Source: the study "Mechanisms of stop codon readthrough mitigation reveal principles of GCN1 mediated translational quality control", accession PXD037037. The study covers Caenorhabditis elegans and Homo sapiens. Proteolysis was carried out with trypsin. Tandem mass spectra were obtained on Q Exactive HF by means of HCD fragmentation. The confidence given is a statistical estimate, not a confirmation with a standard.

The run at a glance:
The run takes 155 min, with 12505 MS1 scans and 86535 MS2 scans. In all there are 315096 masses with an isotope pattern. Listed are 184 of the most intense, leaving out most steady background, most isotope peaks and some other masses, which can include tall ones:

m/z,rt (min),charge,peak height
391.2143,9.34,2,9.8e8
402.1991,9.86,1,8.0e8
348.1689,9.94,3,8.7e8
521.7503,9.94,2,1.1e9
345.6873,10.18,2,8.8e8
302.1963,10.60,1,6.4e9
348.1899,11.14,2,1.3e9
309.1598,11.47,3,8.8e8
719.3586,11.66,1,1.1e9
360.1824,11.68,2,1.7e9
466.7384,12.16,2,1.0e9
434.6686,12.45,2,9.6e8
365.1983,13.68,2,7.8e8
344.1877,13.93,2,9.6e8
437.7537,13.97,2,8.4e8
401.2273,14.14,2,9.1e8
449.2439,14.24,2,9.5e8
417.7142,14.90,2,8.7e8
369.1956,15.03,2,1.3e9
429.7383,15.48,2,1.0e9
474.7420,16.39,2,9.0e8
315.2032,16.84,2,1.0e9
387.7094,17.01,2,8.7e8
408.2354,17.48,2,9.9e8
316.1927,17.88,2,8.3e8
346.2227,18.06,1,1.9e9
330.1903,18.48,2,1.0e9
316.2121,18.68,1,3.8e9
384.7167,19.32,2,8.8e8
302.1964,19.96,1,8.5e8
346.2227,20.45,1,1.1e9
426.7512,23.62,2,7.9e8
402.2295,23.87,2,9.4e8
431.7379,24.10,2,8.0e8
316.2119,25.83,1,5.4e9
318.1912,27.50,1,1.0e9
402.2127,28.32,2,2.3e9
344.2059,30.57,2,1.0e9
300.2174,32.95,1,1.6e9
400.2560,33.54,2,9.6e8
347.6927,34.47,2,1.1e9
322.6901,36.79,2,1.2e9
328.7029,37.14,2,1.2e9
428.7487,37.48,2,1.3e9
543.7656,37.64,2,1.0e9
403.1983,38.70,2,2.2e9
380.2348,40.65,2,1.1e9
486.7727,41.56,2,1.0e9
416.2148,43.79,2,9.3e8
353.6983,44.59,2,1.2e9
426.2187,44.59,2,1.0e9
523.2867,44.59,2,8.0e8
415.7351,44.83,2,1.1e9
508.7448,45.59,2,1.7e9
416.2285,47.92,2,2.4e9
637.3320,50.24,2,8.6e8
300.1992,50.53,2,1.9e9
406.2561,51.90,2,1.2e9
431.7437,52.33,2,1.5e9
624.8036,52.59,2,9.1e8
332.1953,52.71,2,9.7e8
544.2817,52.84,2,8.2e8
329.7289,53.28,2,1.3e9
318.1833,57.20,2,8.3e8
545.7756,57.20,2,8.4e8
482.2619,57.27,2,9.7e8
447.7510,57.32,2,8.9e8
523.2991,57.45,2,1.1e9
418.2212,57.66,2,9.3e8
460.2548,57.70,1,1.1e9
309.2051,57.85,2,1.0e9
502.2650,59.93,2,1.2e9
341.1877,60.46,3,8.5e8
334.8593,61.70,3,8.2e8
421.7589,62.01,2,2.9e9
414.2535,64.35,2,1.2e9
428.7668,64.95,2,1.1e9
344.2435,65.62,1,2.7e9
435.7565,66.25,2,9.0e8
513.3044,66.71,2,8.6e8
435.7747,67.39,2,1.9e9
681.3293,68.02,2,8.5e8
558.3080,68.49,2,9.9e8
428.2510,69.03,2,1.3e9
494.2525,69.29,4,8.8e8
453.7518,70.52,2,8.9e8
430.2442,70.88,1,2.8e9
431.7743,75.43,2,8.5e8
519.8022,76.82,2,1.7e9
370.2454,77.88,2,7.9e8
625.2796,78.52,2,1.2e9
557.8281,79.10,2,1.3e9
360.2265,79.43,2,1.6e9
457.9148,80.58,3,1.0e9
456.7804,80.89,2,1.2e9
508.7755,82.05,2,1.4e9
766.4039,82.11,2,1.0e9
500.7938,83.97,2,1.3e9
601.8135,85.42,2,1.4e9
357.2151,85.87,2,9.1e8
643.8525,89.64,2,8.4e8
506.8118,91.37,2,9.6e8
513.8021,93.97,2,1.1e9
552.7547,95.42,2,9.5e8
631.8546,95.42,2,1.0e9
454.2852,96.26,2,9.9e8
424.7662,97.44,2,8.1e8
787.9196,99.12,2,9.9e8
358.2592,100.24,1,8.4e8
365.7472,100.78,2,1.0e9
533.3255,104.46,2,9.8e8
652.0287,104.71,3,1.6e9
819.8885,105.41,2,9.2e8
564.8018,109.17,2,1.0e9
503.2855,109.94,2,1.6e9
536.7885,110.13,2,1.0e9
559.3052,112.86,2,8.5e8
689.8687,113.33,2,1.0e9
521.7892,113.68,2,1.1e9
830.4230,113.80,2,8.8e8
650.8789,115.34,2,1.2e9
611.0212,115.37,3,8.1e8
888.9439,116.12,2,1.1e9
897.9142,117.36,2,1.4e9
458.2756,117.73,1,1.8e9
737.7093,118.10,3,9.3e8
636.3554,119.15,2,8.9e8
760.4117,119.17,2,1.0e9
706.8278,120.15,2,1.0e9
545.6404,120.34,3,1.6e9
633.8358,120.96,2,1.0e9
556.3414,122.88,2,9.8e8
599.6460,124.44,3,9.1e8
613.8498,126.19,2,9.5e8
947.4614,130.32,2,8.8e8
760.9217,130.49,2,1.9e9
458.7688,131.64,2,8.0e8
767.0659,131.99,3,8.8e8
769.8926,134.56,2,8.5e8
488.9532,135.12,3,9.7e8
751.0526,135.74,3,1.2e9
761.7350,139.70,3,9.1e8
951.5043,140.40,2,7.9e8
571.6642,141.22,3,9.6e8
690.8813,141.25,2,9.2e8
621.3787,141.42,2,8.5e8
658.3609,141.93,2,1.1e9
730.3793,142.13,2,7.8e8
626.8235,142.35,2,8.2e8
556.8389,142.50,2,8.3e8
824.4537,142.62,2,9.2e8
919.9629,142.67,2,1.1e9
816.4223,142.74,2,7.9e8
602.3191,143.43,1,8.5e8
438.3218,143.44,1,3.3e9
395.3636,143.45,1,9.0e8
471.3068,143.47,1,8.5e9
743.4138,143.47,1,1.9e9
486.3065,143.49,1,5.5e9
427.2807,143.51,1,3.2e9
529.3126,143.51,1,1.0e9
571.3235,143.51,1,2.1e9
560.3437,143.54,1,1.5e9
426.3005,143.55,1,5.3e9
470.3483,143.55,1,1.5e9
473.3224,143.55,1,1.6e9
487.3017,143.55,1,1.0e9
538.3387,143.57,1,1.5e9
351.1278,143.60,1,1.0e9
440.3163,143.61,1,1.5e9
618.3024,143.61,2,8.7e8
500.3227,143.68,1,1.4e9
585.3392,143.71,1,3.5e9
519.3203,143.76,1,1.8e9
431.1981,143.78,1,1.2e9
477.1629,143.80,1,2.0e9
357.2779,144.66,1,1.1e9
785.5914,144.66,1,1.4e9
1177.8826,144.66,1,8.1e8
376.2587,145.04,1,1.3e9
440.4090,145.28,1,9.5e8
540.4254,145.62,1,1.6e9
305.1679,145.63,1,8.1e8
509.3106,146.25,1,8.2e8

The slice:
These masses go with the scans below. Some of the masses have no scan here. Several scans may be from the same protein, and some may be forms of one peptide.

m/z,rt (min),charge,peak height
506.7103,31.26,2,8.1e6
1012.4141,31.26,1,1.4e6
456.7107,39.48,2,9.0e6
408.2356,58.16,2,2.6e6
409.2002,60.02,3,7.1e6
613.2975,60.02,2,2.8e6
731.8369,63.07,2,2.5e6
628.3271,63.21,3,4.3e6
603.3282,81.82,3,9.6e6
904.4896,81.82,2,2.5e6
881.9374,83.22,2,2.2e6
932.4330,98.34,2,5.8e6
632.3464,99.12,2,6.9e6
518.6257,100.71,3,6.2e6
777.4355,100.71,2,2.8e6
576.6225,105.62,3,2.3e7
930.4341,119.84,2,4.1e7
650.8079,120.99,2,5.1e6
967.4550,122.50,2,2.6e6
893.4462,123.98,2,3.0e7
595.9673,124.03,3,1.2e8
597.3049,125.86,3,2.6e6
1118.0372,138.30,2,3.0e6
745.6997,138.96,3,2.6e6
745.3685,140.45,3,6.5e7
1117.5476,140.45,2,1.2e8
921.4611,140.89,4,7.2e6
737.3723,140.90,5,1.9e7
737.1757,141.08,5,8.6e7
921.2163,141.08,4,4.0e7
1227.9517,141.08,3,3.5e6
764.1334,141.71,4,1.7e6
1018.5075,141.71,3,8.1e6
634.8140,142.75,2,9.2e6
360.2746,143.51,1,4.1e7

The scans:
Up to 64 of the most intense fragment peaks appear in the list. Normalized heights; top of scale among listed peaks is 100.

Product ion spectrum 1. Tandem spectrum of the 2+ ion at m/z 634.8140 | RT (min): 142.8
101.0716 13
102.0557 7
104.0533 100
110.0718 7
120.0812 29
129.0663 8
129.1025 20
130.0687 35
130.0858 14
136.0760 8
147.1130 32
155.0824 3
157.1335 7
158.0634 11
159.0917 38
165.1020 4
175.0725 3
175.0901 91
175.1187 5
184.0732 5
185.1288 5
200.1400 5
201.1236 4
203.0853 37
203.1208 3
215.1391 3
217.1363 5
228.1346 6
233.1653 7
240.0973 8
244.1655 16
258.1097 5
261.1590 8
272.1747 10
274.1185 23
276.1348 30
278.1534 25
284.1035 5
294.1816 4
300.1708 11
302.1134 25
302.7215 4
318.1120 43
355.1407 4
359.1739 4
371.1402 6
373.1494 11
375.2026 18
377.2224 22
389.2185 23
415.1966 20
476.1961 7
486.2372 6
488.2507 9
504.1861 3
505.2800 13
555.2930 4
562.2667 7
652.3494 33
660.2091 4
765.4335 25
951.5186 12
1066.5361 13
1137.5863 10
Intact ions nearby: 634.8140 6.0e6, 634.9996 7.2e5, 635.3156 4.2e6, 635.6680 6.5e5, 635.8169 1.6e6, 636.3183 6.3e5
Peak annotations: y(1) +K (147.1130) | y(2) +M (278.1534) | y(3) +V (377.2224) | y(4) +Q (505.2800) | y(5) +F (652.3494) | y(6) +L (765.4335) | y(7) +W (951.5186) | y(8) +D (1066.5361) | y(9) +A (1137.5863) | b(2) +MA (203.0853) | b(3) +D (318.1120) | b(4) +W (504.1861) | y(1)-H2O (129.1025) | y(1)-NH3 (130.0858) | y(4)-NH3 (488.2507) | a(2) (175.0901) | a(4) (476.1961) | int(QV-CO) (200.1400) | int(QV) (228.1346) | int(LF-CO) (233.1653) | int(LF) (261.1590) | int(WL-CO) (272.1747) | int(DW-CO) (274.1185) | int(FQ) (276.1348) | int(WL) (300.1708) | int(DW) (302.1134) | int(QVM) (359.1739) | int(ADW) (373.1494) | int(FQV) (375.2026) | int(LFQ) (389.2185) | int(DWL) (415.1966) | int(ADWL) (486.2372) | int(DWLF) (562.2667) | Q immonium (101.0716) | M immonium (104.0533) | F immonium (120.0812) | W immonium (159.0917)
Peptide call: MADWLFQVMK - almost certain, 99%

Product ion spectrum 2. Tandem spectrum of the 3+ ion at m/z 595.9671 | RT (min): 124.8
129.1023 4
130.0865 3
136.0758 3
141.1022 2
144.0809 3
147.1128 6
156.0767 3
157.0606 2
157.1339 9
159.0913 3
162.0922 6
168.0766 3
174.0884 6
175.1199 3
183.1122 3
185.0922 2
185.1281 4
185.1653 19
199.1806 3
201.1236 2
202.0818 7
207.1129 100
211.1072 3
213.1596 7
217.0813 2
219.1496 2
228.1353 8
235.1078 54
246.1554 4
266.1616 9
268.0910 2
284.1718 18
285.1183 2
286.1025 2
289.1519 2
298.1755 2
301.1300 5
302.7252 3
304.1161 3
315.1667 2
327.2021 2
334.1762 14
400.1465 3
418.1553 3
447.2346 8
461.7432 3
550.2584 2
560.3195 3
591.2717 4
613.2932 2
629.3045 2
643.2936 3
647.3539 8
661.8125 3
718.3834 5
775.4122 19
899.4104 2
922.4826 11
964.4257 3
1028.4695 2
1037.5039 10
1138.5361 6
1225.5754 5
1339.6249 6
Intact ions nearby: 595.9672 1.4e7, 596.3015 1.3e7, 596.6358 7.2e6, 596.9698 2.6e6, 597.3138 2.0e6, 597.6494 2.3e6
Peak annotations: y(1) +K (147.1128) | y(2) +H (284.1718) | y(3) +Y (447.2346) | y(4) +L (560.3195) | y(5) +S (647.3539) | y(6) +A (718.3834) | y(7) +G (775.4122) | y(8) +F (922.4826) | y(8)²⁺ (461.7432) | y(9) +D (1037.5039) | y(11) +ST (1225.5754) | y(11)²⁺ (613.2932) | y(12) +N (1339.6249) | b(2) +SF (235.1078) | b(3) +V (334.1762) | y(1)-H2O (129.1023) | y(1)-NH3 (130.0865) | y(2)-H2O (266.1616) | a(2) (207.1129) | int(NS-CO) (174.0884) | int(SL-H2O) (183.1122) | int(VI-CO) (185.1653) | int(SL) (201.1236) | int(NS) (202.0818) | int(VI) (213.1596) | int(TD) (217.0813) | int(IN) (228.1353) | int(STD-H2O) (286.1025) | int(YH) (301.1300) | int(STD) (304.1161) | int(INS) (315.1667) | int(VIN) (327.2021) | int(NSTD) (418.1553) | Y immonium (136.0758)
Peptide call: SFVINSTDFGASLYHK - almost certain, 99%

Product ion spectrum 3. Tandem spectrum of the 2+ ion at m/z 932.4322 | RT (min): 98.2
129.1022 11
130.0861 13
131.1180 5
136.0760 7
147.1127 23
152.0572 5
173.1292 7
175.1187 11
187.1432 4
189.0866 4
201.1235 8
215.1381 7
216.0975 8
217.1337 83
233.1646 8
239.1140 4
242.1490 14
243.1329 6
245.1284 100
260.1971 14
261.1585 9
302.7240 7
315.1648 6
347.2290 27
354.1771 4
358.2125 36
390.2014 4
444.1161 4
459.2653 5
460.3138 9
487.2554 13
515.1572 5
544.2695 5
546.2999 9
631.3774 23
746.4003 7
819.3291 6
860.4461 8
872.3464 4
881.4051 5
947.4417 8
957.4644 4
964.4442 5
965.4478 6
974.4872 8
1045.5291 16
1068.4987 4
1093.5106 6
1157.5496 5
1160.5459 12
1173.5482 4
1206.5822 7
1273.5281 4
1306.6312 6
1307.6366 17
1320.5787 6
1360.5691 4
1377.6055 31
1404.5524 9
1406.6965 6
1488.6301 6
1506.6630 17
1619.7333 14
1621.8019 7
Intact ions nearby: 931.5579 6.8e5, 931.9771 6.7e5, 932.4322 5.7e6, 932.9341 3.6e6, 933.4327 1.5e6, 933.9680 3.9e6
Peak annotations: y(1) +K (147.1127) | y(2) +I (260.1971) | y(3) +S (347.2290) | y(4) +I (460.3138) | y(6) +GN (631.3774) | y(7) +D (746.4003) | y(8) +N (860.4461) | y(9) +N (974.4872) | y(10) +A (1045.5291) | y(11) +D (1160.5459) | y(12) +C[Carbamidomethyl] (1320.5787) | y(13) +G (1377.6055) | y(14) +E (1506.6630) | y(15) +L (1619.7333) | b(2) +PF (245.1284) | b(3) +L (358.2125) | b(4) +E (487.2554) | b(7) +GC[Carbamidomethyl]D (819.3291) | b(13) (1404.5524) | y(1)-H2O (129.1022) | y(1)-NH3 (130.0861) | y(9)-NH3 (957.4644) | y(13)-NH3 (1360.5691) | y(14)-H2O (1488.6301) | a(2) (217.1337) | int(IS-CO) (173.1292) | int(IS) (201.1235) | int(LE-CO) (215.1381) | int(FL-CO) (233.1646) | int(LE) (243.1329) | int(FL) (261.1585) | int(NIS) (315.1648) | int(FLE) (390.2014)
Peptide call: PFLEGC[Carbamidomethyl]DANNDGNISIK - almost certain, 99%

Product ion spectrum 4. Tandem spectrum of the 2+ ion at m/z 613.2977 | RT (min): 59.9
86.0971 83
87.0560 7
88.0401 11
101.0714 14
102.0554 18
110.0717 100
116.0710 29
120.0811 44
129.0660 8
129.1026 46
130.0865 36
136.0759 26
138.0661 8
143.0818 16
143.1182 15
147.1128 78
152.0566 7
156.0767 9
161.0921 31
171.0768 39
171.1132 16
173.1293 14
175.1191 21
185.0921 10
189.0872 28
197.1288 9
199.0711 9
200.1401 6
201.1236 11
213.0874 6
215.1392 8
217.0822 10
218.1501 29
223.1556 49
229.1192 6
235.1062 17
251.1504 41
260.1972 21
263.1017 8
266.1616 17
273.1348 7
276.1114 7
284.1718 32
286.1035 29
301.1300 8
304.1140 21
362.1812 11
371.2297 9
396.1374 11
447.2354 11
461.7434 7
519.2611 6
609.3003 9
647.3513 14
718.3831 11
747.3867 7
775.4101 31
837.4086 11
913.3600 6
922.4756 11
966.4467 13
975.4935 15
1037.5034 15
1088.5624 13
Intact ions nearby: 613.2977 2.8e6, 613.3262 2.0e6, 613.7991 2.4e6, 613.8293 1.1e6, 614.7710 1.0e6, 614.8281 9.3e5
Relative to scan 2, the neutral mass is about 560.30 Da lighter. Recurring here: that scan's y(2), y(3), y(5), y(6), y(7), y(8), y(8)²⁺ and y(9).
Peak annotations: y(1) +K (147.1128) | y(2) +H (284.1718) | y(3) +Y (447.2354) | y(5) +SL (647.3513) | y(6) +A (718.3831) | y(7) +G (775.4101) | y(8) +F (922.4756) | y(8)²⁺ (461.7434) | y(9) +D (1037.5034) | y(9)²⁺ (519.2611) | b(2) +ST (189.0872) | b(3) +D (304.1140) | y(1)-H2O (129.1026) | y(1)-NH3 (130.0865) | y(2)-H2O (266.1616) | b(2)-H2O (171.0768) | b(3)-H2O (286.1035) | a(2) (161.0921) | int(GA-CO) (101.0714) | int(GA) (129.0660) | int(SL-CO) (173.1293) | int(TD-H2O) (199.0711) | int(SL) (201.1236) | int(TD) (217.0822) | int(DF-CO) (235.1062) | int(DF) (263.1017) | int(YH-CO) (273.1348) | int(YH) (301.1300) | L/I immonium (86.0971) | D immonium (88.0401) | H immonium (110.0717) | F immonium (120.0811) | Y immonium (136.0759)
Peptide call: STDFGASLYHK - almost certain, 99%

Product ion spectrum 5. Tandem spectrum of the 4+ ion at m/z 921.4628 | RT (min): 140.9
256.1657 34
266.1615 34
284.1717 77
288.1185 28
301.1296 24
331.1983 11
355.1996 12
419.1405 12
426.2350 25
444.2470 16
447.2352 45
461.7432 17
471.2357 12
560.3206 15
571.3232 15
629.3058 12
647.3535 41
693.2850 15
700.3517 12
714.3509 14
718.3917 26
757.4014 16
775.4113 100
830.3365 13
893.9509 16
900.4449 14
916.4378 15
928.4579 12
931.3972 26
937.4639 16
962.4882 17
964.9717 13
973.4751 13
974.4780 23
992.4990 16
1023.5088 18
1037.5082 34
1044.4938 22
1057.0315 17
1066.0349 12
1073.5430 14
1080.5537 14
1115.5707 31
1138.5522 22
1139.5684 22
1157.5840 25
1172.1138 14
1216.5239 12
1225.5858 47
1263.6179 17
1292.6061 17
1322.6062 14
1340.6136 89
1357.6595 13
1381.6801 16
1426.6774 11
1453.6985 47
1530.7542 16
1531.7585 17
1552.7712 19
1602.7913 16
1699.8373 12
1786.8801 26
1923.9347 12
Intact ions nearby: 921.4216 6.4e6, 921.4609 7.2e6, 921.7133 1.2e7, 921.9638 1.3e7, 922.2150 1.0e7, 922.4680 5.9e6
Compared with scan 2, this peptide measures about 1896.94 Da heavier. Recurring here: that scan's y(3), y(4), y(5), y(6), y(7), y(8)²⁺, y(9) and y(11).
Peak annotations: y(2) +HK (284.1717) | y(3) +Y (447.2352) | y(4) +L (560.3206) | y(5) +S (647.3535) | y(6) +A (718.3917) | y(7) +G (775.4113) | y(8)²⁺ +F (461.7432) | y(9) +D (1037.5082) | y(10) +T (1138.5522) | y(11) +S (1225.5858) | y(12) +N[Deamidated] (1340.6136) | y(13) +I (1453.6985) | y(14) +V (1552.7712) | y(15) +F (1699.8373) | y(16) +S (1786.8801) | y(17) +H (1923.9347) | y(22)²⁺ (1263.6179) | y(24)²⁺ +ST (1357.6595) | b(3) +LAA (256.1657) | b(5) +TS (444.2470) | b(19)²⁺ (992.4990) | b(20)²⁺ +F (1066.0349) | b(21)²⁺ +V (1115.5707) | b(22)²⁺ +I (1172.1138) | y(2)-H2O (266.1615) | y(7)-H2O (757.4014) | y(12)-H2O (1322.6062) | b(5)-H2O (426.2350) | b(20)-H2O²⁺ (1057.0315) | int(YH) (301.1296) | int(N[Deamidated]STD) (419.1405) | int(HSFV) (471.2357)
Peptide call: LAATSLAFGHSTPQYTLHSFVIN[Deamidated]STDFGASLYHK - almost certain, 99%

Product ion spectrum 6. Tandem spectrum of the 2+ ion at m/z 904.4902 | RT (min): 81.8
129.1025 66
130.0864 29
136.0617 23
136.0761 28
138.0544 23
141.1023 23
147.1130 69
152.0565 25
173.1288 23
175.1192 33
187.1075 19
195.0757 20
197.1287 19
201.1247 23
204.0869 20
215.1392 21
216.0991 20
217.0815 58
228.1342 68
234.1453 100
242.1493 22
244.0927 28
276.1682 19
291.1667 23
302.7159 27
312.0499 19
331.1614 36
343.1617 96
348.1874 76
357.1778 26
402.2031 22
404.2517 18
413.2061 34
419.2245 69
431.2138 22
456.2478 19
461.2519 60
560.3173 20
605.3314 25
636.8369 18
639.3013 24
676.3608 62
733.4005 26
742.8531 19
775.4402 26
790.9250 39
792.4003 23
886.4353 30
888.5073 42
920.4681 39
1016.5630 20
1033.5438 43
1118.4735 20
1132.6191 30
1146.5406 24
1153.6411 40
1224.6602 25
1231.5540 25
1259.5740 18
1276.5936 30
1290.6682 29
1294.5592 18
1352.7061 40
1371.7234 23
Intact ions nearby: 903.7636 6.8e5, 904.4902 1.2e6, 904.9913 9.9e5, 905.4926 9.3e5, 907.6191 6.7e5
Peak annotations: y(1) +K (147.1130) | y(2) +S (234.1453) | y(3) +N (348.1874) | y(4) +A (419.2245) | y(6) +SV (605.3314) | y(7) +A (676.3608) | y(8) +V (775.4402) | y(9) +L (888.5073) | y(10) +Q (1016.5630) | y(11) +H (1153.6411) | y(12) +A (1224.6602) | y(13) +Q (1352.7061) | y(14)²⁺ +I (733.4005) | y(15)²⁺ +D (790.9250) | b(2) +VQ (228.1342) | b(3) +D (343.1617) | b(4) +I (456.2478) | b(7) +QAH (792.4003) | b(8) +Q (920.4681) | b(9) +L (1033.5438) | b(10) +V (1132.6191) | b(12) +AS (1290.6682) | y(1)-H2O (129.1025) | y(1)-NH3 (130.0864) | y(3)-NH3 (331.1614) | y(4)-NH3 (402.2031) | b(12)-H2O²⁺ (636.8369) | b(13)-H2O (1371.7234) | int(SV) (187.1075) | int(QD-CO) (216.0991) | int(IQ) (242.1493) | int(QD) (244.0927) | int(QDI) (357.1778)
Peptide call: VQDIQAHQLVASVANSK - almost certain, 99%

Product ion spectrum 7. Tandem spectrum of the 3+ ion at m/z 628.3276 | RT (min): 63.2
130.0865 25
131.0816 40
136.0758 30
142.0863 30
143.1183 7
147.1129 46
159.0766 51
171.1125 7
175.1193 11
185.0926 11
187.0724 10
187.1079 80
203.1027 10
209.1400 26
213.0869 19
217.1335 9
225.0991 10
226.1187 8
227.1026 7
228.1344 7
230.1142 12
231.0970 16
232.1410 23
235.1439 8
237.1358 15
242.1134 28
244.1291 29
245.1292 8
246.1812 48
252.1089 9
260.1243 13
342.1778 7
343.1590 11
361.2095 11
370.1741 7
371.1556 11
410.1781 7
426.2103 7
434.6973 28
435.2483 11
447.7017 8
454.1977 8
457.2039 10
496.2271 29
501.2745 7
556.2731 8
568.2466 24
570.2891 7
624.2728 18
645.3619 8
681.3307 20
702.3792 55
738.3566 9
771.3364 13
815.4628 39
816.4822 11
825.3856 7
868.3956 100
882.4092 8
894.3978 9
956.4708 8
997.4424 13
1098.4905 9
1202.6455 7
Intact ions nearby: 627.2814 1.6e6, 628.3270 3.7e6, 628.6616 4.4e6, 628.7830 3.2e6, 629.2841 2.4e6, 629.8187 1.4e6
Peak annotations: y(1) +K (147.1129) | y(2) +V (246.1812) | y(3) +D (361.2095) | y(6) +GNL (645.3619) | y(7) +G (702.3792) | y(8) +L (815.4628) | y(12) (1202.6455) | b(2) +SA (159.0766) | b(3) +A (230.1142) | b(6) +SHN (568.2466) | b(7) +I (681.3307) | b(8) +G (738.3566) | b(9) +S (825.3856) | b(10) +G (882.4092) | y(1)-NH3 (130.0865) | a(2) (131.0816) | int(LGG) (228.1344) | int(LGGN) (342.1778) | int(NLD) (343.1590) | int(ASHN) (410.1781)
Peptide call: SAASHNIGSGK[Carboxymethyl]LGGNLDVK - more likely than not, 75%

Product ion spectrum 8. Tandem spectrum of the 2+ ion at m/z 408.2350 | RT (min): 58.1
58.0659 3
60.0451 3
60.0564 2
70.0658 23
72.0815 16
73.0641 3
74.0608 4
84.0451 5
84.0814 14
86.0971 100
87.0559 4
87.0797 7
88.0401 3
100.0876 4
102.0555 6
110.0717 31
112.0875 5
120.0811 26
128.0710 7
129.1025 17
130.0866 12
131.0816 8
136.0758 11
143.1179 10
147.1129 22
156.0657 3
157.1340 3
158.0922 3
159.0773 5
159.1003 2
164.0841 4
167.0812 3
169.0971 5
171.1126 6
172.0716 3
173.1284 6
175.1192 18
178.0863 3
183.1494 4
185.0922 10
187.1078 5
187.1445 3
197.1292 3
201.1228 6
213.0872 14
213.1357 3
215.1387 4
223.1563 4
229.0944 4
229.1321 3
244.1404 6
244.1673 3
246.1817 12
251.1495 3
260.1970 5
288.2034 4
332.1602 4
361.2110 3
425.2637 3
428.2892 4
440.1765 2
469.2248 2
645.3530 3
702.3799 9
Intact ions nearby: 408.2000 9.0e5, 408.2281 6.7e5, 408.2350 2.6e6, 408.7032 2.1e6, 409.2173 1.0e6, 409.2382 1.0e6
Peak annotations: y(1) +K (147.1129) | y(2) +V (246.1817) | y(3) +D (361.2110) | y(6) +GNL (645.3530) | y(7) +G (702.3799) | b(2) +LG (171.1126) | y(1)-H2O (129.1025) | y(1)-NH3 (130.0866) | a(2) (143.1179) | int(GGN) (229.0944) | V immonium (72.0815) | K-NH3 immonium (84.0814) | L/I immonium (86.0971) | N immonium (87.0559) | D immonium (88.0401)
Peptide call: LGGNLDVK - almost certain, 99%

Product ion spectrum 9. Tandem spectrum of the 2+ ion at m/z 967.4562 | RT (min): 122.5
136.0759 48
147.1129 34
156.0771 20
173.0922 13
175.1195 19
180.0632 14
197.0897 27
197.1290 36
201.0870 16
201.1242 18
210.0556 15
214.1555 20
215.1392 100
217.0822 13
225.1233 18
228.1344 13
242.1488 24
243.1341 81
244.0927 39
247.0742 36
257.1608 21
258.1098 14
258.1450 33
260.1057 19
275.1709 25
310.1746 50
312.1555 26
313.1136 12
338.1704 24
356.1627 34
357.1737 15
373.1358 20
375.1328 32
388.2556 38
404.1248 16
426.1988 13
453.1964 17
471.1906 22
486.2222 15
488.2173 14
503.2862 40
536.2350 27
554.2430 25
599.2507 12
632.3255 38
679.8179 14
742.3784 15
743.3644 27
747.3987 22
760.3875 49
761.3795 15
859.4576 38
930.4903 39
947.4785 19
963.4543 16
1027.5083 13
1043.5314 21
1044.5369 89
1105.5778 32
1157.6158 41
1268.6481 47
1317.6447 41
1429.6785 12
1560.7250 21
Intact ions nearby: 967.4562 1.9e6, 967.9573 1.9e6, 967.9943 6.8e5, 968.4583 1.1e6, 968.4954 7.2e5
Peak annotations: y(1) +K (147.1129) | y(2) +Q (275.1709) | y(3) +L (388.2556) | y(4) +D (503.2862) | y(5) +E (632.3255) | y(6) +Q (760.3875) | y(7) +V (859.4576) | y(8) +A (930.4903) | y(9) +N (1044.5369) | y(10) +I (1157.6158) | y(11) +C[Carbamidomethyl] (1317.6447) | y(13) +DQ (1560.7250) | b(2) +EL (243.1341) | y(2)-H2O (257.1608) | y(2)-NH3 (258.1450) | y(6)-H2O (742.3784) | y(6)-NH3 (743.3644) | y(9)-NH3 (1027.5083) | b(2)-H2O (225.1233) | b(3)-H2O (356.1627) | b(4)-H2O (471.1906) | b(5)-H2O (599.2507) | a(2) (215.1392) | int(LQ-CO) (214.1555) | int(IN) (228.1344) | int(LQ) (242.1488) | int(DQ) (244.0927) | int(MD) (247.0742) | int(QE) (258.1098) | int(QED) (373.1358) | int(MDQ) (375.1328) | int(DQC[Carbamidomethyl]) (404.1248) | int(QEDL) (486.2222) | int(LMDQ) (488.2173)
Peptide call: ELMDQC[Carbamidomethyl]INAVQEDLQK - almost certain, 99%

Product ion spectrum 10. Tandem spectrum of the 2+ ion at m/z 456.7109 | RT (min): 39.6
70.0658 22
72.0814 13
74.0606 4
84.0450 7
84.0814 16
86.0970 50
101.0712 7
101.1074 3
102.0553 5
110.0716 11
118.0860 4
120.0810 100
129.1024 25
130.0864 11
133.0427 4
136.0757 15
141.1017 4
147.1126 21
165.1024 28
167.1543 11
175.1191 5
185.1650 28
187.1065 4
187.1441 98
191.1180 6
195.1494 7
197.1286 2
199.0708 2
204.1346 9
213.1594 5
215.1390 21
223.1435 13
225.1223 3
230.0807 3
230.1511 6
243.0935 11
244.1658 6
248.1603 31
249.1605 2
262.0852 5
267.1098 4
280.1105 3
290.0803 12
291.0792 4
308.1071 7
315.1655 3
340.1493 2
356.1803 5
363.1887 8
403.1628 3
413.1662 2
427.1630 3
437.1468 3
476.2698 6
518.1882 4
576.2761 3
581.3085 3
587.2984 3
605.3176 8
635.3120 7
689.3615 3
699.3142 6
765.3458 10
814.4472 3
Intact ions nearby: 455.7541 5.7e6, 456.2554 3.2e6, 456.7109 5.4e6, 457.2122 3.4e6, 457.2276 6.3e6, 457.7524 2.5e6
Peak annotations: y(1) +K (147.1126) | y(2) +T (248.1603) | y(3) +D (363.1887) | y(4) +L (476.2698) | y(5) +E (605.3176) | y(6) +C[Carbamidomethyl] (765.3458) | b(2) +FC[Carbamidomethyl] (308.1071) | b(3) +E (437.1468) | y(1)-H2O (129.1024) | y(1)-NH3 (130.0864) | y(2)-H2O (230.1511) | y(5)-H2O (587.2984) | a(2) (280.1105) | int(C[Carbamidomethyl]EL) (403.1628) | int(C[Carbamidomethyl]ELD) (518.1882) | T immonium (74.0606) | E-H2O immonium (84.0450) | K-NH3 immonium (84.0814) | L/I immonium (86.0970) | K immonium (101.1074) | E immonium (102.0553) | F immonium (120.0810) | C(cam) immonium (133.0427)
Peptide call: FC[Carbamidomethyl]ELDTK - almost certain, 99%

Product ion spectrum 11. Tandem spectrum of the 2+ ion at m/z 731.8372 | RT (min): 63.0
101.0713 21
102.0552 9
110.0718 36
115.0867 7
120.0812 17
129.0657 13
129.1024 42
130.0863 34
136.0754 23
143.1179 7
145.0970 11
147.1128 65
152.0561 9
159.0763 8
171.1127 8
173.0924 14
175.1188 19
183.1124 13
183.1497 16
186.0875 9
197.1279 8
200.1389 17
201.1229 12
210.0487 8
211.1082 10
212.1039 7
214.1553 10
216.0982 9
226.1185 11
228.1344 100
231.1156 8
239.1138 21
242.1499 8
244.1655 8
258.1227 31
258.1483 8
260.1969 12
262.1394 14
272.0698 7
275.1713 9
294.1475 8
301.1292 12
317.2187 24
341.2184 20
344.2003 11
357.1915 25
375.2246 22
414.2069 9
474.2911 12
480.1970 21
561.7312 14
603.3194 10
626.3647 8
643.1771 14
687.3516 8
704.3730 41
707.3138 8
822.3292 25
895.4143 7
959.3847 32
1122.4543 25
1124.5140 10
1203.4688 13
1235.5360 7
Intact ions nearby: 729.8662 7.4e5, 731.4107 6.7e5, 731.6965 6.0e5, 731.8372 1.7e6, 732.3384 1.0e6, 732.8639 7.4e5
Peak annotations: y(1) +K (147.1128) | y(2) +I (260.1969) | y(3) +G (317.2187) | y(7) (822.3292) | y(8) +H (959.3847) | y(8)²⁺ (480.1970) | y(9) +Y (1122.4543) | y(9)²⁺ (561.7312) | y(10) +I (1235.5360) | b(2) +IN (228.1344) | b(3) +I (341.2184) | b(10) (1203.4688) | y(1)-H2O (129.1024) | y(1)-NH3 (130.0863) | b(2)-NH3 (211.1082) | a(2) (200.1389) | int(GI-CO) (143.1179) | int(GI) (171.1127) | int(YH) (301.1292) | H immonium (110.0718) | Y immonium (136.0754)
Peptide call: INIYHDC[Carbamidomethyl]DDGIK - about even, 50% / LNIYHDC[Carbamidomethyl]DDGLK - about even, 50%
Leucine and isoleucine cannot be told apart here.

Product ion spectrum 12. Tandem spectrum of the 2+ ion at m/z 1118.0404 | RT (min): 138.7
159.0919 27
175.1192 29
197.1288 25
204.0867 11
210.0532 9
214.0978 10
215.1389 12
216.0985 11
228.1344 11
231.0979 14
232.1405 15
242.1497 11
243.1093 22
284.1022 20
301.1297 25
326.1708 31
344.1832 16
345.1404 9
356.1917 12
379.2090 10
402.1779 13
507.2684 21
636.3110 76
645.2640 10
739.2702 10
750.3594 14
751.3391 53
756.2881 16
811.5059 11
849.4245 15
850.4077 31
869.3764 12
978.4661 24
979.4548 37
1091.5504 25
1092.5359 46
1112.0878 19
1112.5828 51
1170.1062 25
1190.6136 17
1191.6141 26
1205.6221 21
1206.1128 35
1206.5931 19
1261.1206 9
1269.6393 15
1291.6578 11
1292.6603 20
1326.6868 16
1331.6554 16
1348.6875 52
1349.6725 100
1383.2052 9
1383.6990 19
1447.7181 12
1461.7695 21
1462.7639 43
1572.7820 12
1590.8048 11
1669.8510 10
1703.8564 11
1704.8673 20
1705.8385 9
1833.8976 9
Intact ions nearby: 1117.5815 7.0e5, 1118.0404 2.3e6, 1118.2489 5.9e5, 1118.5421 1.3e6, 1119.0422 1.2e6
Peak annotations: y(1) +R (175.1192) | y(2) +G (232.1405) | y(3) +F (379.2090) | y(4) +Q (507.2684) | y(5) +E (636.3110) | y(6) +N[Deamidated] (751.3391) | y(7) +V (850.4077) | y(8) +E (979.4548) | y(9) +I (1092.5359) | y(10) +V (1191.6141) | y(11) +T (1292.6603) | y(12) +G (1349.6725) | y(13) +L (1462.7639) | y(14) +Q (1590.8048) | y(15) +N (1704.8673) | y(16) +E (1833.8976) | b(2) +WN (301.1297) | b(3) +T (402.1779) | b(5) +EN (645.2640) | y(12)-H2O (1331.6554) | b(2)-NH3 (284.1022) | b(6)-NH3 (756.2881) | b(7)-NH3 (869.3764) | int(NT) (216.0985) | int(TE) (231.0979) | int(QL) (242.1497) | int(NQ) (243.1093) | int(NTE) (345.1404) | int(NQL) (356.1917) | W immonium (159.0919)
Peptide call: WNTENQLGTVIEVN[Deamidated]EQFGR - almost certain, 98%

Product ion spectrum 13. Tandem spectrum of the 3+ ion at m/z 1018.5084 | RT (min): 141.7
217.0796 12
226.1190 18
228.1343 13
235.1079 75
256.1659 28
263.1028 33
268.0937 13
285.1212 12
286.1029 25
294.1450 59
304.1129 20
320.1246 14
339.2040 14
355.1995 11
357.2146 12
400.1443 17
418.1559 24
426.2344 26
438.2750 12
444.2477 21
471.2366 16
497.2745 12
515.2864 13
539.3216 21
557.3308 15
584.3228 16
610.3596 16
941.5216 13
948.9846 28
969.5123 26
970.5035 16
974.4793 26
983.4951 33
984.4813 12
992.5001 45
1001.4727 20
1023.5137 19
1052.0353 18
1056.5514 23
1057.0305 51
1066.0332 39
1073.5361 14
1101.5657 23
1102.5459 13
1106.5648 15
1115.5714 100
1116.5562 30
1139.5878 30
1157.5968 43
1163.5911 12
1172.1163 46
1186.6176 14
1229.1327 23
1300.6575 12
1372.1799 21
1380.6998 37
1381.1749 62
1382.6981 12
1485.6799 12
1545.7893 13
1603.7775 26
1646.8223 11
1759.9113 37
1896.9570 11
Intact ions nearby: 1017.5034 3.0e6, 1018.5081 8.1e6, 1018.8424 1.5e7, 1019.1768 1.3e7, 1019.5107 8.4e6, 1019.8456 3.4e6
Against scan 5, this peptide measures about 629.32 Da lighter. Shared peaks include scan 5's b(3), b(5), b(19)²⁺, b(20)²⁺, b(21)²⁺ and b(22)²⁺.
Peak annotations: y(3) +FGA (294.1450) | b(3) +LAA (256.1659) | b(4) +T (357.2146) | b(5) +S (444.2477) | b(6) +L (557.3308) | b(10) (969.5123) | b(11) +S (1056.5514) | b(12) +T (1157.5968) | b(14) +PQ (1382.6981) | b(15) +Y (1545.7893) | b(16) +T (1646.8223) | b(17) +L (1759.9113) | b(18) +H (1896.9570) | b(18)²⁺ (948.9846) | b(19)²⁺ +S (992.5001) | b(20)²⁺ +F (1066.0332) | b(21)²⁺ +V (1115.5714) | b(22)²⁺ +I (1172.1163) | b(23)²⁺ +N (1229.1327) | b(26)²⁺ +STD (1380.6998) | b(4)-H2O (339.2040) | b(5)-H2O (426.2344) | b(6)-H2O (539.3216) | b(7)-H2O (610.3596) | b(12)-H2O (1139.5878) | b(19)-H2O²⁺ (983.4951) | b(20)-H2O²⁺ (1057.0305) | b(21)-H2O²⁺ (1106.5648) | b(22)-NH3²⁺ (1163.5911) | b(26)-NH3²⁺ (1372.1799) | a(10) (941.5216) | int(PQ) (226.1190) | int(IN) (228.1343) | int(SF) (235.1079) | int(DF) (263.1028) | int(STD-H2O) (286.1029) | int(STD) (304.1129) | int(DFG) (320.1246) | int(NSTD) (418.1559) | int(HSFV) (471.2366)
Peptide call: LAATSLAFGHSTPQYTLHSFVINSTDFGA - almost certain, 99%

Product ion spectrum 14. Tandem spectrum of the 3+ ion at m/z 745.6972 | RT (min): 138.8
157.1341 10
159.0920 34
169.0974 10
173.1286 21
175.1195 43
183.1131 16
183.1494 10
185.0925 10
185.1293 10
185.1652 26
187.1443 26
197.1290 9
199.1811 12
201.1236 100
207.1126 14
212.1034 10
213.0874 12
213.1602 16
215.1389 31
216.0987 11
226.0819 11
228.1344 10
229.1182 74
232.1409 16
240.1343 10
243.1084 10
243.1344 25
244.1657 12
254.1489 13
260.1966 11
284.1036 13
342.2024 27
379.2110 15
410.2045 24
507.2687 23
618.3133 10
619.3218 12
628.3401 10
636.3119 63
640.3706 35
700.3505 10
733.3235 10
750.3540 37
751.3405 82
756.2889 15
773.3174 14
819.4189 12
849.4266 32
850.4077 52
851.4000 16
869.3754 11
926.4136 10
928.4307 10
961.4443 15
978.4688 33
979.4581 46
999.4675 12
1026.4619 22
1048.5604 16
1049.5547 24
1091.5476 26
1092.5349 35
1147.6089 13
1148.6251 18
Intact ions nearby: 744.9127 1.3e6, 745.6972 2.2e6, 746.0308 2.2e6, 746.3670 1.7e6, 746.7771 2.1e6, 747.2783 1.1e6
The same neutral mass as scan 12, at another charge and at about the same time. Shared peaks include that scan's y(2), y(3), y(4), y(5), y(6), y(7), y(8) and y(9).
Peak annotations: y(1) +R (175.1195) | y(2) +G (232.1409) | y(3) +F (379.2110) | y(4) +Q (507.2687) | y(5) +E (636.3119) | y(6) +N[Deamidated] (751.3405) | y(7) +V (850.4077) | y(8) +E (979.4581) | y(9) +I (1092.5349) | b(6) (773.3174) | y(6)-H2O (733.3235) | y(8)-H2O (961.4443) | b(2)-NH3 (284.1036) | b(7)-NH3 (869.3754) | b(9)-H2O (1026.4619) | int(VIE) (342.2024) | W immonium (159.0920)
Peptide call: WNTENQLGTVIEVN[Deamidated]EQFGR - highly likely, 95%

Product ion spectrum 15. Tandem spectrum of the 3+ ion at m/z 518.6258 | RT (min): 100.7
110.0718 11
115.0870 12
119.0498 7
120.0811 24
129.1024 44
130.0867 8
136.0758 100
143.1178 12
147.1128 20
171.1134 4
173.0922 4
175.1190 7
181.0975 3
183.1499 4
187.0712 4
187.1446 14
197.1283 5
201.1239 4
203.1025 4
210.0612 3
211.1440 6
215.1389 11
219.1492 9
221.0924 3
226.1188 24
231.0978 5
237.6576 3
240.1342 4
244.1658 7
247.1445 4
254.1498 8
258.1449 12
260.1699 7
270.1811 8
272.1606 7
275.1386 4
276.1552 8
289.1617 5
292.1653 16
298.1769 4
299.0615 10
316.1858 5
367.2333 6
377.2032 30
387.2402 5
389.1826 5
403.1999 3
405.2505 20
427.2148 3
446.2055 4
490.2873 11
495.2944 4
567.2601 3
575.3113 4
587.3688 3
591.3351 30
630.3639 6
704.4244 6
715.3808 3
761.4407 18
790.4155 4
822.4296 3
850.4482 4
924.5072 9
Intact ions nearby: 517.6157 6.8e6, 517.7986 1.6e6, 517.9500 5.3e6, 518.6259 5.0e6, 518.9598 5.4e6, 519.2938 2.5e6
Peak annotations: y(1) +K (147.1128) | y(2) +E (276.1552) | y(3) +T (377.2032) | y(4) +L (490.2873) | y(5) +T (591.3351) | y(6) +I (704.4244) | y(7) +G (761.4407) | y(8) +Y (924.5072) | y(10)²⁺ +PQ (575.3113) | b(2) +YK (292.1653) | b(3) +I (405.2505) | b(5) +PQ (630.3639) | b(7) +YG (850.4482) | y(1)-H2O (129.1024) | y(1)-NH3 (130.0867) | y(2)-H2O (258.1449) | b(2)-NH3 (275.1386) | b(3)-H2O (387.2402) | int(GI-CO) (143.1178) | int(GI) (171.1134) | int(IP-CO) (183.1499) | int(IT-CO) (187.1446) | int(IT-H2O) (197.1283) | int(TE-CO) (203.1025) | int(IP) (211.1440) | int(IT) (215.1389) | int(YG) (221.0924) | int(PQ) (226.1188) | int(TE) (231.0978) | int(GIT-H2O) (254.1498) | int(GIT) (272.1606) | int(TLT-H2O) (298.1769) | int(TLT) (316.1858) | int(PQY) (389.1826) | int(PQYG) (446.2055) | Y immonium (136.0758)
Peptide call: YKIPQYGITLTEK - almost certain, 99%

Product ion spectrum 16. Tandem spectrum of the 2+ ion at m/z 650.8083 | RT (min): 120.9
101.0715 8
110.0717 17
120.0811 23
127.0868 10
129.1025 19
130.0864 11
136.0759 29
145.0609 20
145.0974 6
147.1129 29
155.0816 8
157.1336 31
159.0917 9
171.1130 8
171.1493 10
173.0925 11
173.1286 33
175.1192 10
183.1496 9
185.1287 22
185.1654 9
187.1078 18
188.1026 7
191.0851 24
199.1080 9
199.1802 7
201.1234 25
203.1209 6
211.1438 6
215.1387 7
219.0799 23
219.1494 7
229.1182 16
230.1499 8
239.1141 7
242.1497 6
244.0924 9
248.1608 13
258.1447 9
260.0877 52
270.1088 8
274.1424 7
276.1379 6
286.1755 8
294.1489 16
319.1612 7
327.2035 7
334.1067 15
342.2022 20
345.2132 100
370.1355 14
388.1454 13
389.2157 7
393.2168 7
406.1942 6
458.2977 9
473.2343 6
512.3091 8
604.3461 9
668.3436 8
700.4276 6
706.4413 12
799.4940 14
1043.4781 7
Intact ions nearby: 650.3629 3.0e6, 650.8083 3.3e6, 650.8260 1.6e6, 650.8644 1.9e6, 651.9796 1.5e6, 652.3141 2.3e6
Peak annotations: y(1) +K (147.1129) | y(2) +M[Oxidation] (294.1489) | y(3) +V (393.2168) | y(5) +FQ (668.3436) | b(2) +M[Oxidation]A (219.0799) | b(3) +D (334.1067) | y(1)-H2O (129.1025) | y(1)-NH3 (130.0864) | y(2)-CH4SO (230.1499) | y(2)-H2O (276.1379) | y(5)-CH4SO (604.3461) | b(2)-CH4SO (155.0816) | b(3)-CH4SO (270.1088) | a(2) (191.0851) | Q immonium (101.0715) | F immonium (120.0811) | W immonium (159.0917)
Peptide call: M[Oxidation]ADWLFQVM[Oxidation]K - almost certain, 99%

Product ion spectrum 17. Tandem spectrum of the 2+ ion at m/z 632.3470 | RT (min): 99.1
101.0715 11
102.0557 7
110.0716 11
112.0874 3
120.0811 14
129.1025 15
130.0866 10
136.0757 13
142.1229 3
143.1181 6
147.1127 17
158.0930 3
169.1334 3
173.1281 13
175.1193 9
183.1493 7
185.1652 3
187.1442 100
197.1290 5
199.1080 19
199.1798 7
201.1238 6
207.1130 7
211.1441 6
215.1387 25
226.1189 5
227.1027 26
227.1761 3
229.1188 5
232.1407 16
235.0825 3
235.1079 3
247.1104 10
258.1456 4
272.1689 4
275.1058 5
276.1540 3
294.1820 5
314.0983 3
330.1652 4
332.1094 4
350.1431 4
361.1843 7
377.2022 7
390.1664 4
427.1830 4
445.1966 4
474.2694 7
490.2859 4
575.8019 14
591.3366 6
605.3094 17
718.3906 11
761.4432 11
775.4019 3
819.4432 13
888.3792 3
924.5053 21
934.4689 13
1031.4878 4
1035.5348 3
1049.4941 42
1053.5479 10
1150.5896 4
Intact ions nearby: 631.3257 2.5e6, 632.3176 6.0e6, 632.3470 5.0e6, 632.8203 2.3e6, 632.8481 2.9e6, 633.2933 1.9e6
Relative to scan 15, this peptide measures about 290.18 Da lighter. Recurring here: that scan's y(1), y(2), y(3), y(4), y(5), y(7) and y(8).
Peak annotations: y(1) +K (147.1127) | y(2) +E (276.1540) | y(3) +T (377.2022) | y(4) +L (490.2859) | y(5) +T (591.3366) | y(7) +GI (761.4432) | y(8) +Y (924.5053) | y(9) +Q[Deamidated] (1053.5479) | y(10) +P (1150.5896) | y(10)²⁺ (575.8019) | b(2) +IP (211.1441) | y(1)-H2O (129.1025) | y(1)-NH3 (130.0866) | y(2)-H2O (258.1456) | y(9)-H2O (1035.5348) | a(2) (183.1493) | int(PQ[Deamidated]Y) (390.1664) | E immonium (102.0557) | Y immonium (136.0757)
Peptide call: IPQ[Deamidated]YGITLTEK - almost certain, 99%

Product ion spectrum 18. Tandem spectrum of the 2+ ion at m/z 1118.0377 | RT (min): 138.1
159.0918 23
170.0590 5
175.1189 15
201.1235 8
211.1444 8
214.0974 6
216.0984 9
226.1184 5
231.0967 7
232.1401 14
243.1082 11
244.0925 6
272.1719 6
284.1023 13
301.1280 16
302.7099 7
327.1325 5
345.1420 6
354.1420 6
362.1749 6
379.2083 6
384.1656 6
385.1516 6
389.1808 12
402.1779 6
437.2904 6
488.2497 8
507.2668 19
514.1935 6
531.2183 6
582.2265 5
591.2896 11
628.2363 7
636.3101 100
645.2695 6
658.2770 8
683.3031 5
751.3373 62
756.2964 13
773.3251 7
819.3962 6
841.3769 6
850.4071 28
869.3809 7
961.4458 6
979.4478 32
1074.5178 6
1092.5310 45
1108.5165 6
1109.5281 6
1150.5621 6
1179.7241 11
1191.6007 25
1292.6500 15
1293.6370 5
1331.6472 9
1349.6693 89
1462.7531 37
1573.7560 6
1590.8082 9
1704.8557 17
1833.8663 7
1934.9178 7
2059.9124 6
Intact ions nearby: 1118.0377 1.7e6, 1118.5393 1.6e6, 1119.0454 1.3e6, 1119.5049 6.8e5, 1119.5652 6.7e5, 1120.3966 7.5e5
Same precursor as scan 12. Recurring here: that scan's y(8), y(9), y(10), y(11), y(12), y(13), y(14) and y(15).
Peak annotations: y(1) +R (175.1189) | y(2) +G (232.1401) | y(3) +F (379.2083) | y(4) +Q (507.2668) | y(5) +E (636.3101) | y(6) +N[Deamidated] (751.3373) | y(7) +V (850.4071) | y(8) +E (979.4478) | y(9) +I (1092.5310) | y(10) +V (1191.6007) | y(11) +T (1292.6500) | y(12) +G (1349.6693) | y(13) +L (1462.7531) | y(14) +Q (1590.8082) | y(15) +N (1704.8557) | b(2) +WN (301.1280) | b(3) +T (402.1779) | b(4) +E (531.2183) | b(6) +NQ (773.3251) | y(8)-H2O (961.4458) | y(9)-H2O (1074.5178) | y(12)-H2O (1331.6472) | b(2)-NH3 (284.1023) | b(3)-H2O (384.1656) | b(3)-NH3 (385.1516) | b(4)-NH3 (514.1935) | b(5)-NH3 (628.2363) | b(6)-NH3 (756.2964) | b(7)-NH3 (869.3809) | parent-NH3²⁺ (1109.5281) | int(TV) (201.1235) | int(NT) (216.0984) | int(TE) (231.0967) | int(NQ) (243.1082) | int(EN) (244.0925) | int(NTE-H2O) (327.1325) | int(NTE) (345.1420) | W immonium (159.0918)
Peptide call: WNTENQLGTVIEVN[Deamidated]EQFGR - almost certain, 99%

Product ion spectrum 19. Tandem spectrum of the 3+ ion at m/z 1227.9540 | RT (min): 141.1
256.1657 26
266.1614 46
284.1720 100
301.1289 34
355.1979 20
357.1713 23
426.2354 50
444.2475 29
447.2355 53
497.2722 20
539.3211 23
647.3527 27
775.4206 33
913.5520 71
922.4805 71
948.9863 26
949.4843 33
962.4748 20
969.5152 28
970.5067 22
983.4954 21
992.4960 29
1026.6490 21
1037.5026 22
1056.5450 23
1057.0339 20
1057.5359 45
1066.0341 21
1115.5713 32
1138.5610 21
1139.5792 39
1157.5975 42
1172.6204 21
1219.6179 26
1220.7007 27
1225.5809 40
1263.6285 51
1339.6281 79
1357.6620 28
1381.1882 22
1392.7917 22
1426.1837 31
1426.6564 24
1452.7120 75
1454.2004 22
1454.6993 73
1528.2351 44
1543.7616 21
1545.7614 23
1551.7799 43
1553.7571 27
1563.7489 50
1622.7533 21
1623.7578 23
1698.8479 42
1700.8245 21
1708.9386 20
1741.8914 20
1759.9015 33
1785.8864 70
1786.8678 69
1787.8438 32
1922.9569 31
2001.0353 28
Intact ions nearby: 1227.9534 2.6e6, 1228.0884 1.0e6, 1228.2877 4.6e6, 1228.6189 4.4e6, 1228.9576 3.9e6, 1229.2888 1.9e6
Relative to scan 5, the neutral mass is about 0.98 Da lighter. Recurring here: scan 5's b(20)²⁺, b(21)²⁺, y(2), y(3), y(5), y(9), y(10) and y(11). Moved by the same mass: scan 5's y(12) to 1339.6281, y(13) to 1452.7120, y(14) to 1551.7799, y(15) to 1698.8479, y(16) to 1785.8864.
Peak annotations: y(2) +HK (284.1720) | y(3) +Y (447.2355) | y(5) +SL (647.3527) | y(8) +FGA (922.4805) | y(9) +D (1037.5026) | y(10) +T (1138.5610) | y(11) +S (1225.5809) | y(12) +N (1339.6281) | y(13) +I (1452.7120) | y(14) +V (1551.7799) | y(15) +F (1698.8479) | y(16) +S (1785.8864) | y(17) +H (1922.9569) | b(3) +LAA (256.1657) | b(5) +TS (444.2475) | b(10) (969.5152) | b(11) +S (1056.5450) | b(12) +T (1157.5975) | b(15) +PQY (1545.7614) | b(17) +TL (1759.9015) | b(18)²⁺ +H (948.9863) | b(19)²⁺ +S (992.4960) | b(20)²⁺ +F (1066.0341) | b(21)²⁺ +V (1115.5713) | b(27)²⁺ (1454.2004) | y(2)-H2O (266.1614) | b(5)-H2O (426.2354) | b(6)-H2O (539.3211) | b(12)-H2O (1139.5792) | b(17)-H2O (1741.8914) | b(19)-H2O²⁺ (983.4954) | b(20)-H2O²⁺ (1057.0339) | b(20)-NH3²⁺ (1057.5359) | b(24)-H2O²⁺ (1263.6285) | int(YH) (301.1289) | b(18)²⁺ isotope (949.4843) | b(27)²⁺ isotope (1454.6993)
Peptide call: LAATSLAFGHSTPQYTLHSFVINSTDFGASLYHK - almost certain, 99%

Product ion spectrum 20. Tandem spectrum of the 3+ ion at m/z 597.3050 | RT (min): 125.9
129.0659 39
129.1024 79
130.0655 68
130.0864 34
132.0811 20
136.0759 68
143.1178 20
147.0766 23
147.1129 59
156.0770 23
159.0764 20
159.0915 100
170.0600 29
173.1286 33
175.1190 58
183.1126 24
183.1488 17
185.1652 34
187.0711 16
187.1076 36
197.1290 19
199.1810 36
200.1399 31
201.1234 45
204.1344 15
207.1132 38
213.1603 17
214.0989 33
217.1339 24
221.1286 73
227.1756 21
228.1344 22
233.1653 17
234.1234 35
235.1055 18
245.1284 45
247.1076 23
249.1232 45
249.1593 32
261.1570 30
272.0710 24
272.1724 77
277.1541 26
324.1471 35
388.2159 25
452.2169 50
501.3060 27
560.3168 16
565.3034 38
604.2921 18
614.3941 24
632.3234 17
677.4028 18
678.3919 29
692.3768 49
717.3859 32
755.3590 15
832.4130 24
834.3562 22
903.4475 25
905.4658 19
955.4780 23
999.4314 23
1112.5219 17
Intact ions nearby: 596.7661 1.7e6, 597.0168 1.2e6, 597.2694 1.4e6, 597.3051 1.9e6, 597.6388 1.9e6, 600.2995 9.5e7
Peak annotations: y(1) +K (147.1129) | y(4) +GTM[Oxidation] (452.2169) | y(5) +L (565.3034) | y(6) +L (678.3919) | b(2) +WH (324.1471) | b(8) (999.4314) | b(9) +L (1112.5219) | y(1)-H2O (129.1024) | y(1)-NH3 (130.0864) | y(5)-CH4SO (501.3060) | b(7)-H2O (834.3562) | b(10)-H2O²⁺ (604.2921) | W immonium (159.0915)
Peptide call: WHPNESTFLLLGTM[Oxidation]K - highly likely, 90%

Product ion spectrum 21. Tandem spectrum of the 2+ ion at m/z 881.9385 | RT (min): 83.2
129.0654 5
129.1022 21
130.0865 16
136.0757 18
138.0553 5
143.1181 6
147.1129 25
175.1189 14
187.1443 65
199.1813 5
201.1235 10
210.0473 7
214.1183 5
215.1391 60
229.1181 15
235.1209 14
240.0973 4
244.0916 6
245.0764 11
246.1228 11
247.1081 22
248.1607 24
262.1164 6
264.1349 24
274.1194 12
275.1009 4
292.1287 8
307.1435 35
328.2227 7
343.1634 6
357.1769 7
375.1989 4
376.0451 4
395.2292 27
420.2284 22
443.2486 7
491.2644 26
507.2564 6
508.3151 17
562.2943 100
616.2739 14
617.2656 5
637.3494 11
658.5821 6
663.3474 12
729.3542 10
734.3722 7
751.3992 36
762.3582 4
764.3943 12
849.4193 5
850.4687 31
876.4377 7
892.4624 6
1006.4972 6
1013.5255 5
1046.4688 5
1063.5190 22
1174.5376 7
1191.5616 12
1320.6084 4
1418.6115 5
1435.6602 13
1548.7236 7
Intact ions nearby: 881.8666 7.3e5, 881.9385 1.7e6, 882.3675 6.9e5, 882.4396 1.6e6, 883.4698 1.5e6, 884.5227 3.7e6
Peak annotations: y(1) +K (147.1129) | y(2) +C[Carbamidomethyl] (307.1435) | y(3) +L (420.2284) | y(4) +A (491.2644) | y(5) +A (562.2943) | y(6) +T (663.3474) | y(7) +T (764.3943) | y(8) +Q (892.4624) | y(9) +N (1006.4972) | y(10) +G (1063.5190) | y(11) +Q (1191.5616) | y(12) +E (1320.6084) | y(13) +D (1435.6602) | y(14) +L (1548.7236) | b(2) +TL (215.1391) | b(3) +L (328.2227) | b(4) +D (443.2486) | y(1)-H2O (129.1022) | y(1)-NH3 (130.0865) | y(11)-NH3 (1174.5376) | y(13)-NH3 (1418.6115) | a(2) (187.1443) | int(LD-CO) (201.1235) | int(LD) (229.1181) | int(DE) (245.0764) | int(LC[Carbamidomethyl]) (274.1194)
Peptide call: TLLDEQGNQTTAALC[Carbamidomethyl]K - almost certain, 99%

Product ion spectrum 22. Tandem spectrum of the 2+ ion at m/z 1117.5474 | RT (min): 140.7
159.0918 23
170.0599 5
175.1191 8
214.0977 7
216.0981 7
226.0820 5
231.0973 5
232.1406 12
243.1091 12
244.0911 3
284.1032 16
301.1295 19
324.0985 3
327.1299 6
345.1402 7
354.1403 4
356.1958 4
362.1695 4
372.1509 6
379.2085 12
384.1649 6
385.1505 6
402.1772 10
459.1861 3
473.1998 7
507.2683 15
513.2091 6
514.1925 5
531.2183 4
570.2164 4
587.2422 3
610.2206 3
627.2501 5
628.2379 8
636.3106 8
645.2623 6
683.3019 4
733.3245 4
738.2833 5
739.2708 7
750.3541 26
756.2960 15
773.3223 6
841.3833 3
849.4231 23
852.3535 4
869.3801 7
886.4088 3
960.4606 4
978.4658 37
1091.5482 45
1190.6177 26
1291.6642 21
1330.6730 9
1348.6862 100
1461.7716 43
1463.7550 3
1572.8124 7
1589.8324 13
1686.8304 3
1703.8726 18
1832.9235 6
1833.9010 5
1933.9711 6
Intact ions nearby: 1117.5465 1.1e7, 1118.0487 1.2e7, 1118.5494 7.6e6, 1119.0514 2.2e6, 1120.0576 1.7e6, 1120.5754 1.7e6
Relative to scan 18, this peptide measures about 0.98 Da lighter. Shared peaks include scan 18's b(3), b(4), b(6), y(1), y(2), y(3), y(4) and y(5). Moved by the same mass: that scan's y(6) to 750.3541, y(7) to 849.4231, y(8) to 978.4658, y(9) to 1091.5482, y(10) to 1190.6177.
Peak annotations: y(1) +R (175.1191) | y(2) +G (232.1406) | y(3) +F (379.2085) | y(4) +Q (507.2683) | y(5) +E (636.3106) | y(6) +N (750.3541) | y(7) +V (849.4231) | y(8) +E (978.4658) | y(9) +I (1091.5482) | y(10) +V (1190.6177) | y(11) +T (1291.6642) | y(12) +G (1348.6862) | y(13) +L (1461.7716) | y(14) +Q (1589.8324) | y(15) +N (1703.8726) | y(16) +E (1832.9235) | y(17) +T (1933.9711) | b(2) +WN (301.1295) | b(3) +T (402.1772) | b(4) +E (531.2183) | b(5) +N (645.2623) | b(6) +Q (773.3223) | b(7) +L (886.4088) | y(6)-NH3 (733.3245) | y(8)-H2O (960.4606) | y(12)-H2O (1330.6730) | y(14)-NH3 (1572.8124) | b(2)-NH3 (284.1032) | b(3)-H2O (384.1649) | b(3)-NH3 (385.1505) | b(4)-H2O (513.2091) | b(4)-NH3 (514.1925) | b(5)-H2O (627.2501) | b(5)-NH3 (628.2379) | b(6)-NH3 (756.2960) | b(7)-NH3 (869.3801) | int(NT) (216.0981) | int(EN-H2O) (226.0820) | int(TE) (231.0973) | int(NQ) (243.1091) | int(EN) (244.0911) | int(NTE-H2O) (327.1299) | int(NTE) (345.1402) | int(ENQ-H2O) (354.1403) | int(NQL) (356.1958) | int(ENQ) (372.1509) | int(NTEN) (459.1861) | int(TENQ) (473.1998) | W immonium (159.0918)
Peptide call: WNTENQLGTVIEVNEQFGR - almost certain, 99%

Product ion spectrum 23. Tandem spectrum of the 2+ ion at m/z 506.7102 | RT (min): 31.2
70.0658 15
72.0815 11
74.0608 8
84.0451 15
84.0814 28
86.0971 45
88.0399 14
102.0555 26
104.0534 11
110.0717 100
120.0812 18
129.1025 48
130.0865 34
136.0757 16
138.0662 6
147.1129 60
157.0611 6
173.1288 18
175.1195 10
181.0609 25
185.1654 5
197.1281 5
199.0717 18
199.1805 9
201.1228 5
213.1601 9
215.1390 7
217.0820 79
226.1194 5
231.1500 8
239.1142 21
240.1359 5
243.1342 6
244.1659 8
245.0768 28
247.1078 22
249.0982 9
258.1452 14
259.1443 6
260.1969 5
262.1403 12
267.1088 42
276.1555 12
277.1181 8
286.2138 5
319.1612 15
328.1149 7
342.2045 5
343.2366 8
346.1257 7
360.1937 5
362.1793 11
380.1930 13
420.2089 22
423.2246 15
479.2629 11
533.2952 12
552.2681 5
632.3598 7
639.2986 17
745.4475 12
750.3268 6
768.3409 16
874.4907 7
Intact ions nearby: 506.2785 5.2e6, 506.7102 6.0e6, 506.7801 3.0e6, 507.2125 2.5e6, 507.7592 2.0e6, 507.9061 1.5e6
Peak annotations: y(1) +K (147.1129) | y(2) +E (276.1555) | y(3) +F (423.2246) | y(4) +E (552.2681) | y(5) +S (639.2986) | y(6) +E (768.3409) | b(2) +DE (245.0768) | y(1)-H2O (129.1025) | y(1)-NH3 (130.0865) | y(2)-H2O (258.1452) | y(6)-H2O (750.3268) | a(1) (88.0399) | a(2) (217.0820) | a(3) (346.1257) | E-H2O immonium (84.0451) | K-NH3 immonium (84.0814) | E immonium (102.0555) | F immonium (120.0812)
Peptide call: DEESEFEK - almost certain, 99%
Further peaks fit a co-eluting peptide: HEIVLTGDK, charge 2, m/z 506.28; its peaks: y(2) (262.1403) | b(2) (267.1088) | y(3) (319.1612) | b(3) (380.1930) | y(4) (420.2089) | b(4) (479.2629) | y(5) (533.2952) | y(6) (632.3598) | y(7) (745.4475) | y(8) (874.4907)

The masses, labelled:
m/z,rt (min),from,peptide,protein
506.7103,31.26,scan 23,DEESEFEK,pwp-1
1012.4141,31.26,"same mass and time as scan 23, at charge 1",DEESEFEK,pwp-1
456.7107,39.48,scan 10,FC[Carbamidomethyl]ELDTK,ost-1
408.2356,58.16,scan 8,LGGNLDVK,vdac-1
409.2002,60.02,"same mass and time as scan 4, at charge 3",STDFGASLYHK,vdac-1
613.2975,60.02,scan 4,STDFGASLYHK,vdac-1
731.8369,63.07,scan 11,INIYHDC[Carbamidomethyl]DDGIK (I or L uncertain),ttr-8
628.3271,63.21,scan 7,SAASHNIGSGK[Carboxymethyl]LGGNLDVK (uncertain),"vdac-1, if the peptide is right"
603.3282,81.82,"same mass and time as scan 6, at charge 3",VQDIQAHQLVASVANSK,ufl-1
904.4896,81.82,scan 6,VQDIQAHQLVASVANSK,ufl-1
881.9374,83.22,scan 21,TLLDEQGNQTTAALC[Carbamidomethyl]K,ufl-1
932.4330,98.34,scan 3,PFLEGC[Carbamidomethyl]DANNDGNISIK,ost-1
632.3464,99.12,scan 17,IPQ[Deamidated]YGITLTEK,vdac-1
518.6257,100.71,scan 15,YKIPQYGITLTEK,vdac-1
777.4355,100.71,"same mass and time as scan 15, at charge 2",YKIPQYGITLTEK,vdac-1
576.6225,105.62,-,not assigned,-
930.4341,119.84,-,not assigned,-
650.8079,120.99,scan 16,M[Oxidation]ADWLFQVM[Oxidation]K,ost-1
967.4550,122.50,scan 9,ELMDQC[Carbamidomethyl]INAVQEDLQK,ufl-1
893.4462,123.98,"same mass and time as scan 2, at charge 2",SFVINSTDFGASLYHK,vdac-1
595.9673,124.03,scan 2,SFVINSTDFGASLYHK,vdac-1
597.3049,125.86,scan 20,WHPNESTFLLLGTM[Oxidation]K,pwp-1
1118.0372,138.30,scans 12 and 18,WNTENQLGTVIEVN[Deamidated]EQFGR,vdac-1
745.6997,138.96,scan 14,WNTENQLGTVIEVN[Deamidated]EQFGR,vdac-1
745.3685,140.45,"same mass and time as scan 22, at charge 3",WNTENQLGTVIEVNEQFGR,vdac-1
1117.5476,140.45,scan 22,WNTENQLGTVIEVNEQFGR,vdac-1
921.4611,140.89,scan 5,LAATSLAFGHSTPQYTLHSFVIN[Deamidated]STDFGASLYHK,vdac-1
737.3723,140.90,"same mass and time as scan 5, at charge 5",LAATSLAFGHSTPQYTLHSFVIN[Deamidated]STDFGASLYHK,vdac-1
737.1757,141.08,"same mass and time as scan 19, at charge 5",LAATSLAFGHSTPQYTLHSFVINSTDFGASLYHK,vdac-1
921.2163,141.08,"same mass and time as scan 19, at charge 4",LAATSLAFGHSTPQYTLHSFVINSTDFGASLYHK,vdac-1
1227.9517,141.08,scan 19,LAATSLAFGHSTPQYTLHSFVINSTDFGASLYHK,vdac-1
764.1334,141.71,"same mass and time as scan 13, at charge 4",LAATSLAFGHSTPQYTLHSFVINSTDFGA,vdac-1
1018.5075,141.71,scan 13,LAATSLAFGHSTPQYTLHSFVINSTDFGA,vdac-1
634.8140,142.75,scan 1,MADWLFQVMK,ost-1
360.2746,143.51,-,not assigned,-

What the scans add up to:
- Scans 1, 3, 10 and 16: 3 peptides of SPARC (ost-1, P34714). These scans cover residues 153-162, 198-204 and 231-247 of its 264 residues.
- Scans 2, 4, 5, 8, 12, 13, 14, 15, 17, 18, 19 and 22: 8 peptides of Probable voltage-dependent anion-selective channel (vdac-1, Q21752). These scans cover residues 55-94 and 164-197 of its 283 residues. Scan 7 may belong here too.
- Scans 6, 9 and 21: 3 peptides of E3 UFM1-protein ligase 1 homolog (ufl-1, Q17750). These scans cover residues 128-143, 304-319 and 490-506 of its 735 residues.
- Scans 20 and 23: 2 peptides of WD_REPEATS_REGION domain-containing protein (pwp-1, Q9NAQ2). These scans cover residues 74-81 and 297-311 of its 467 residues.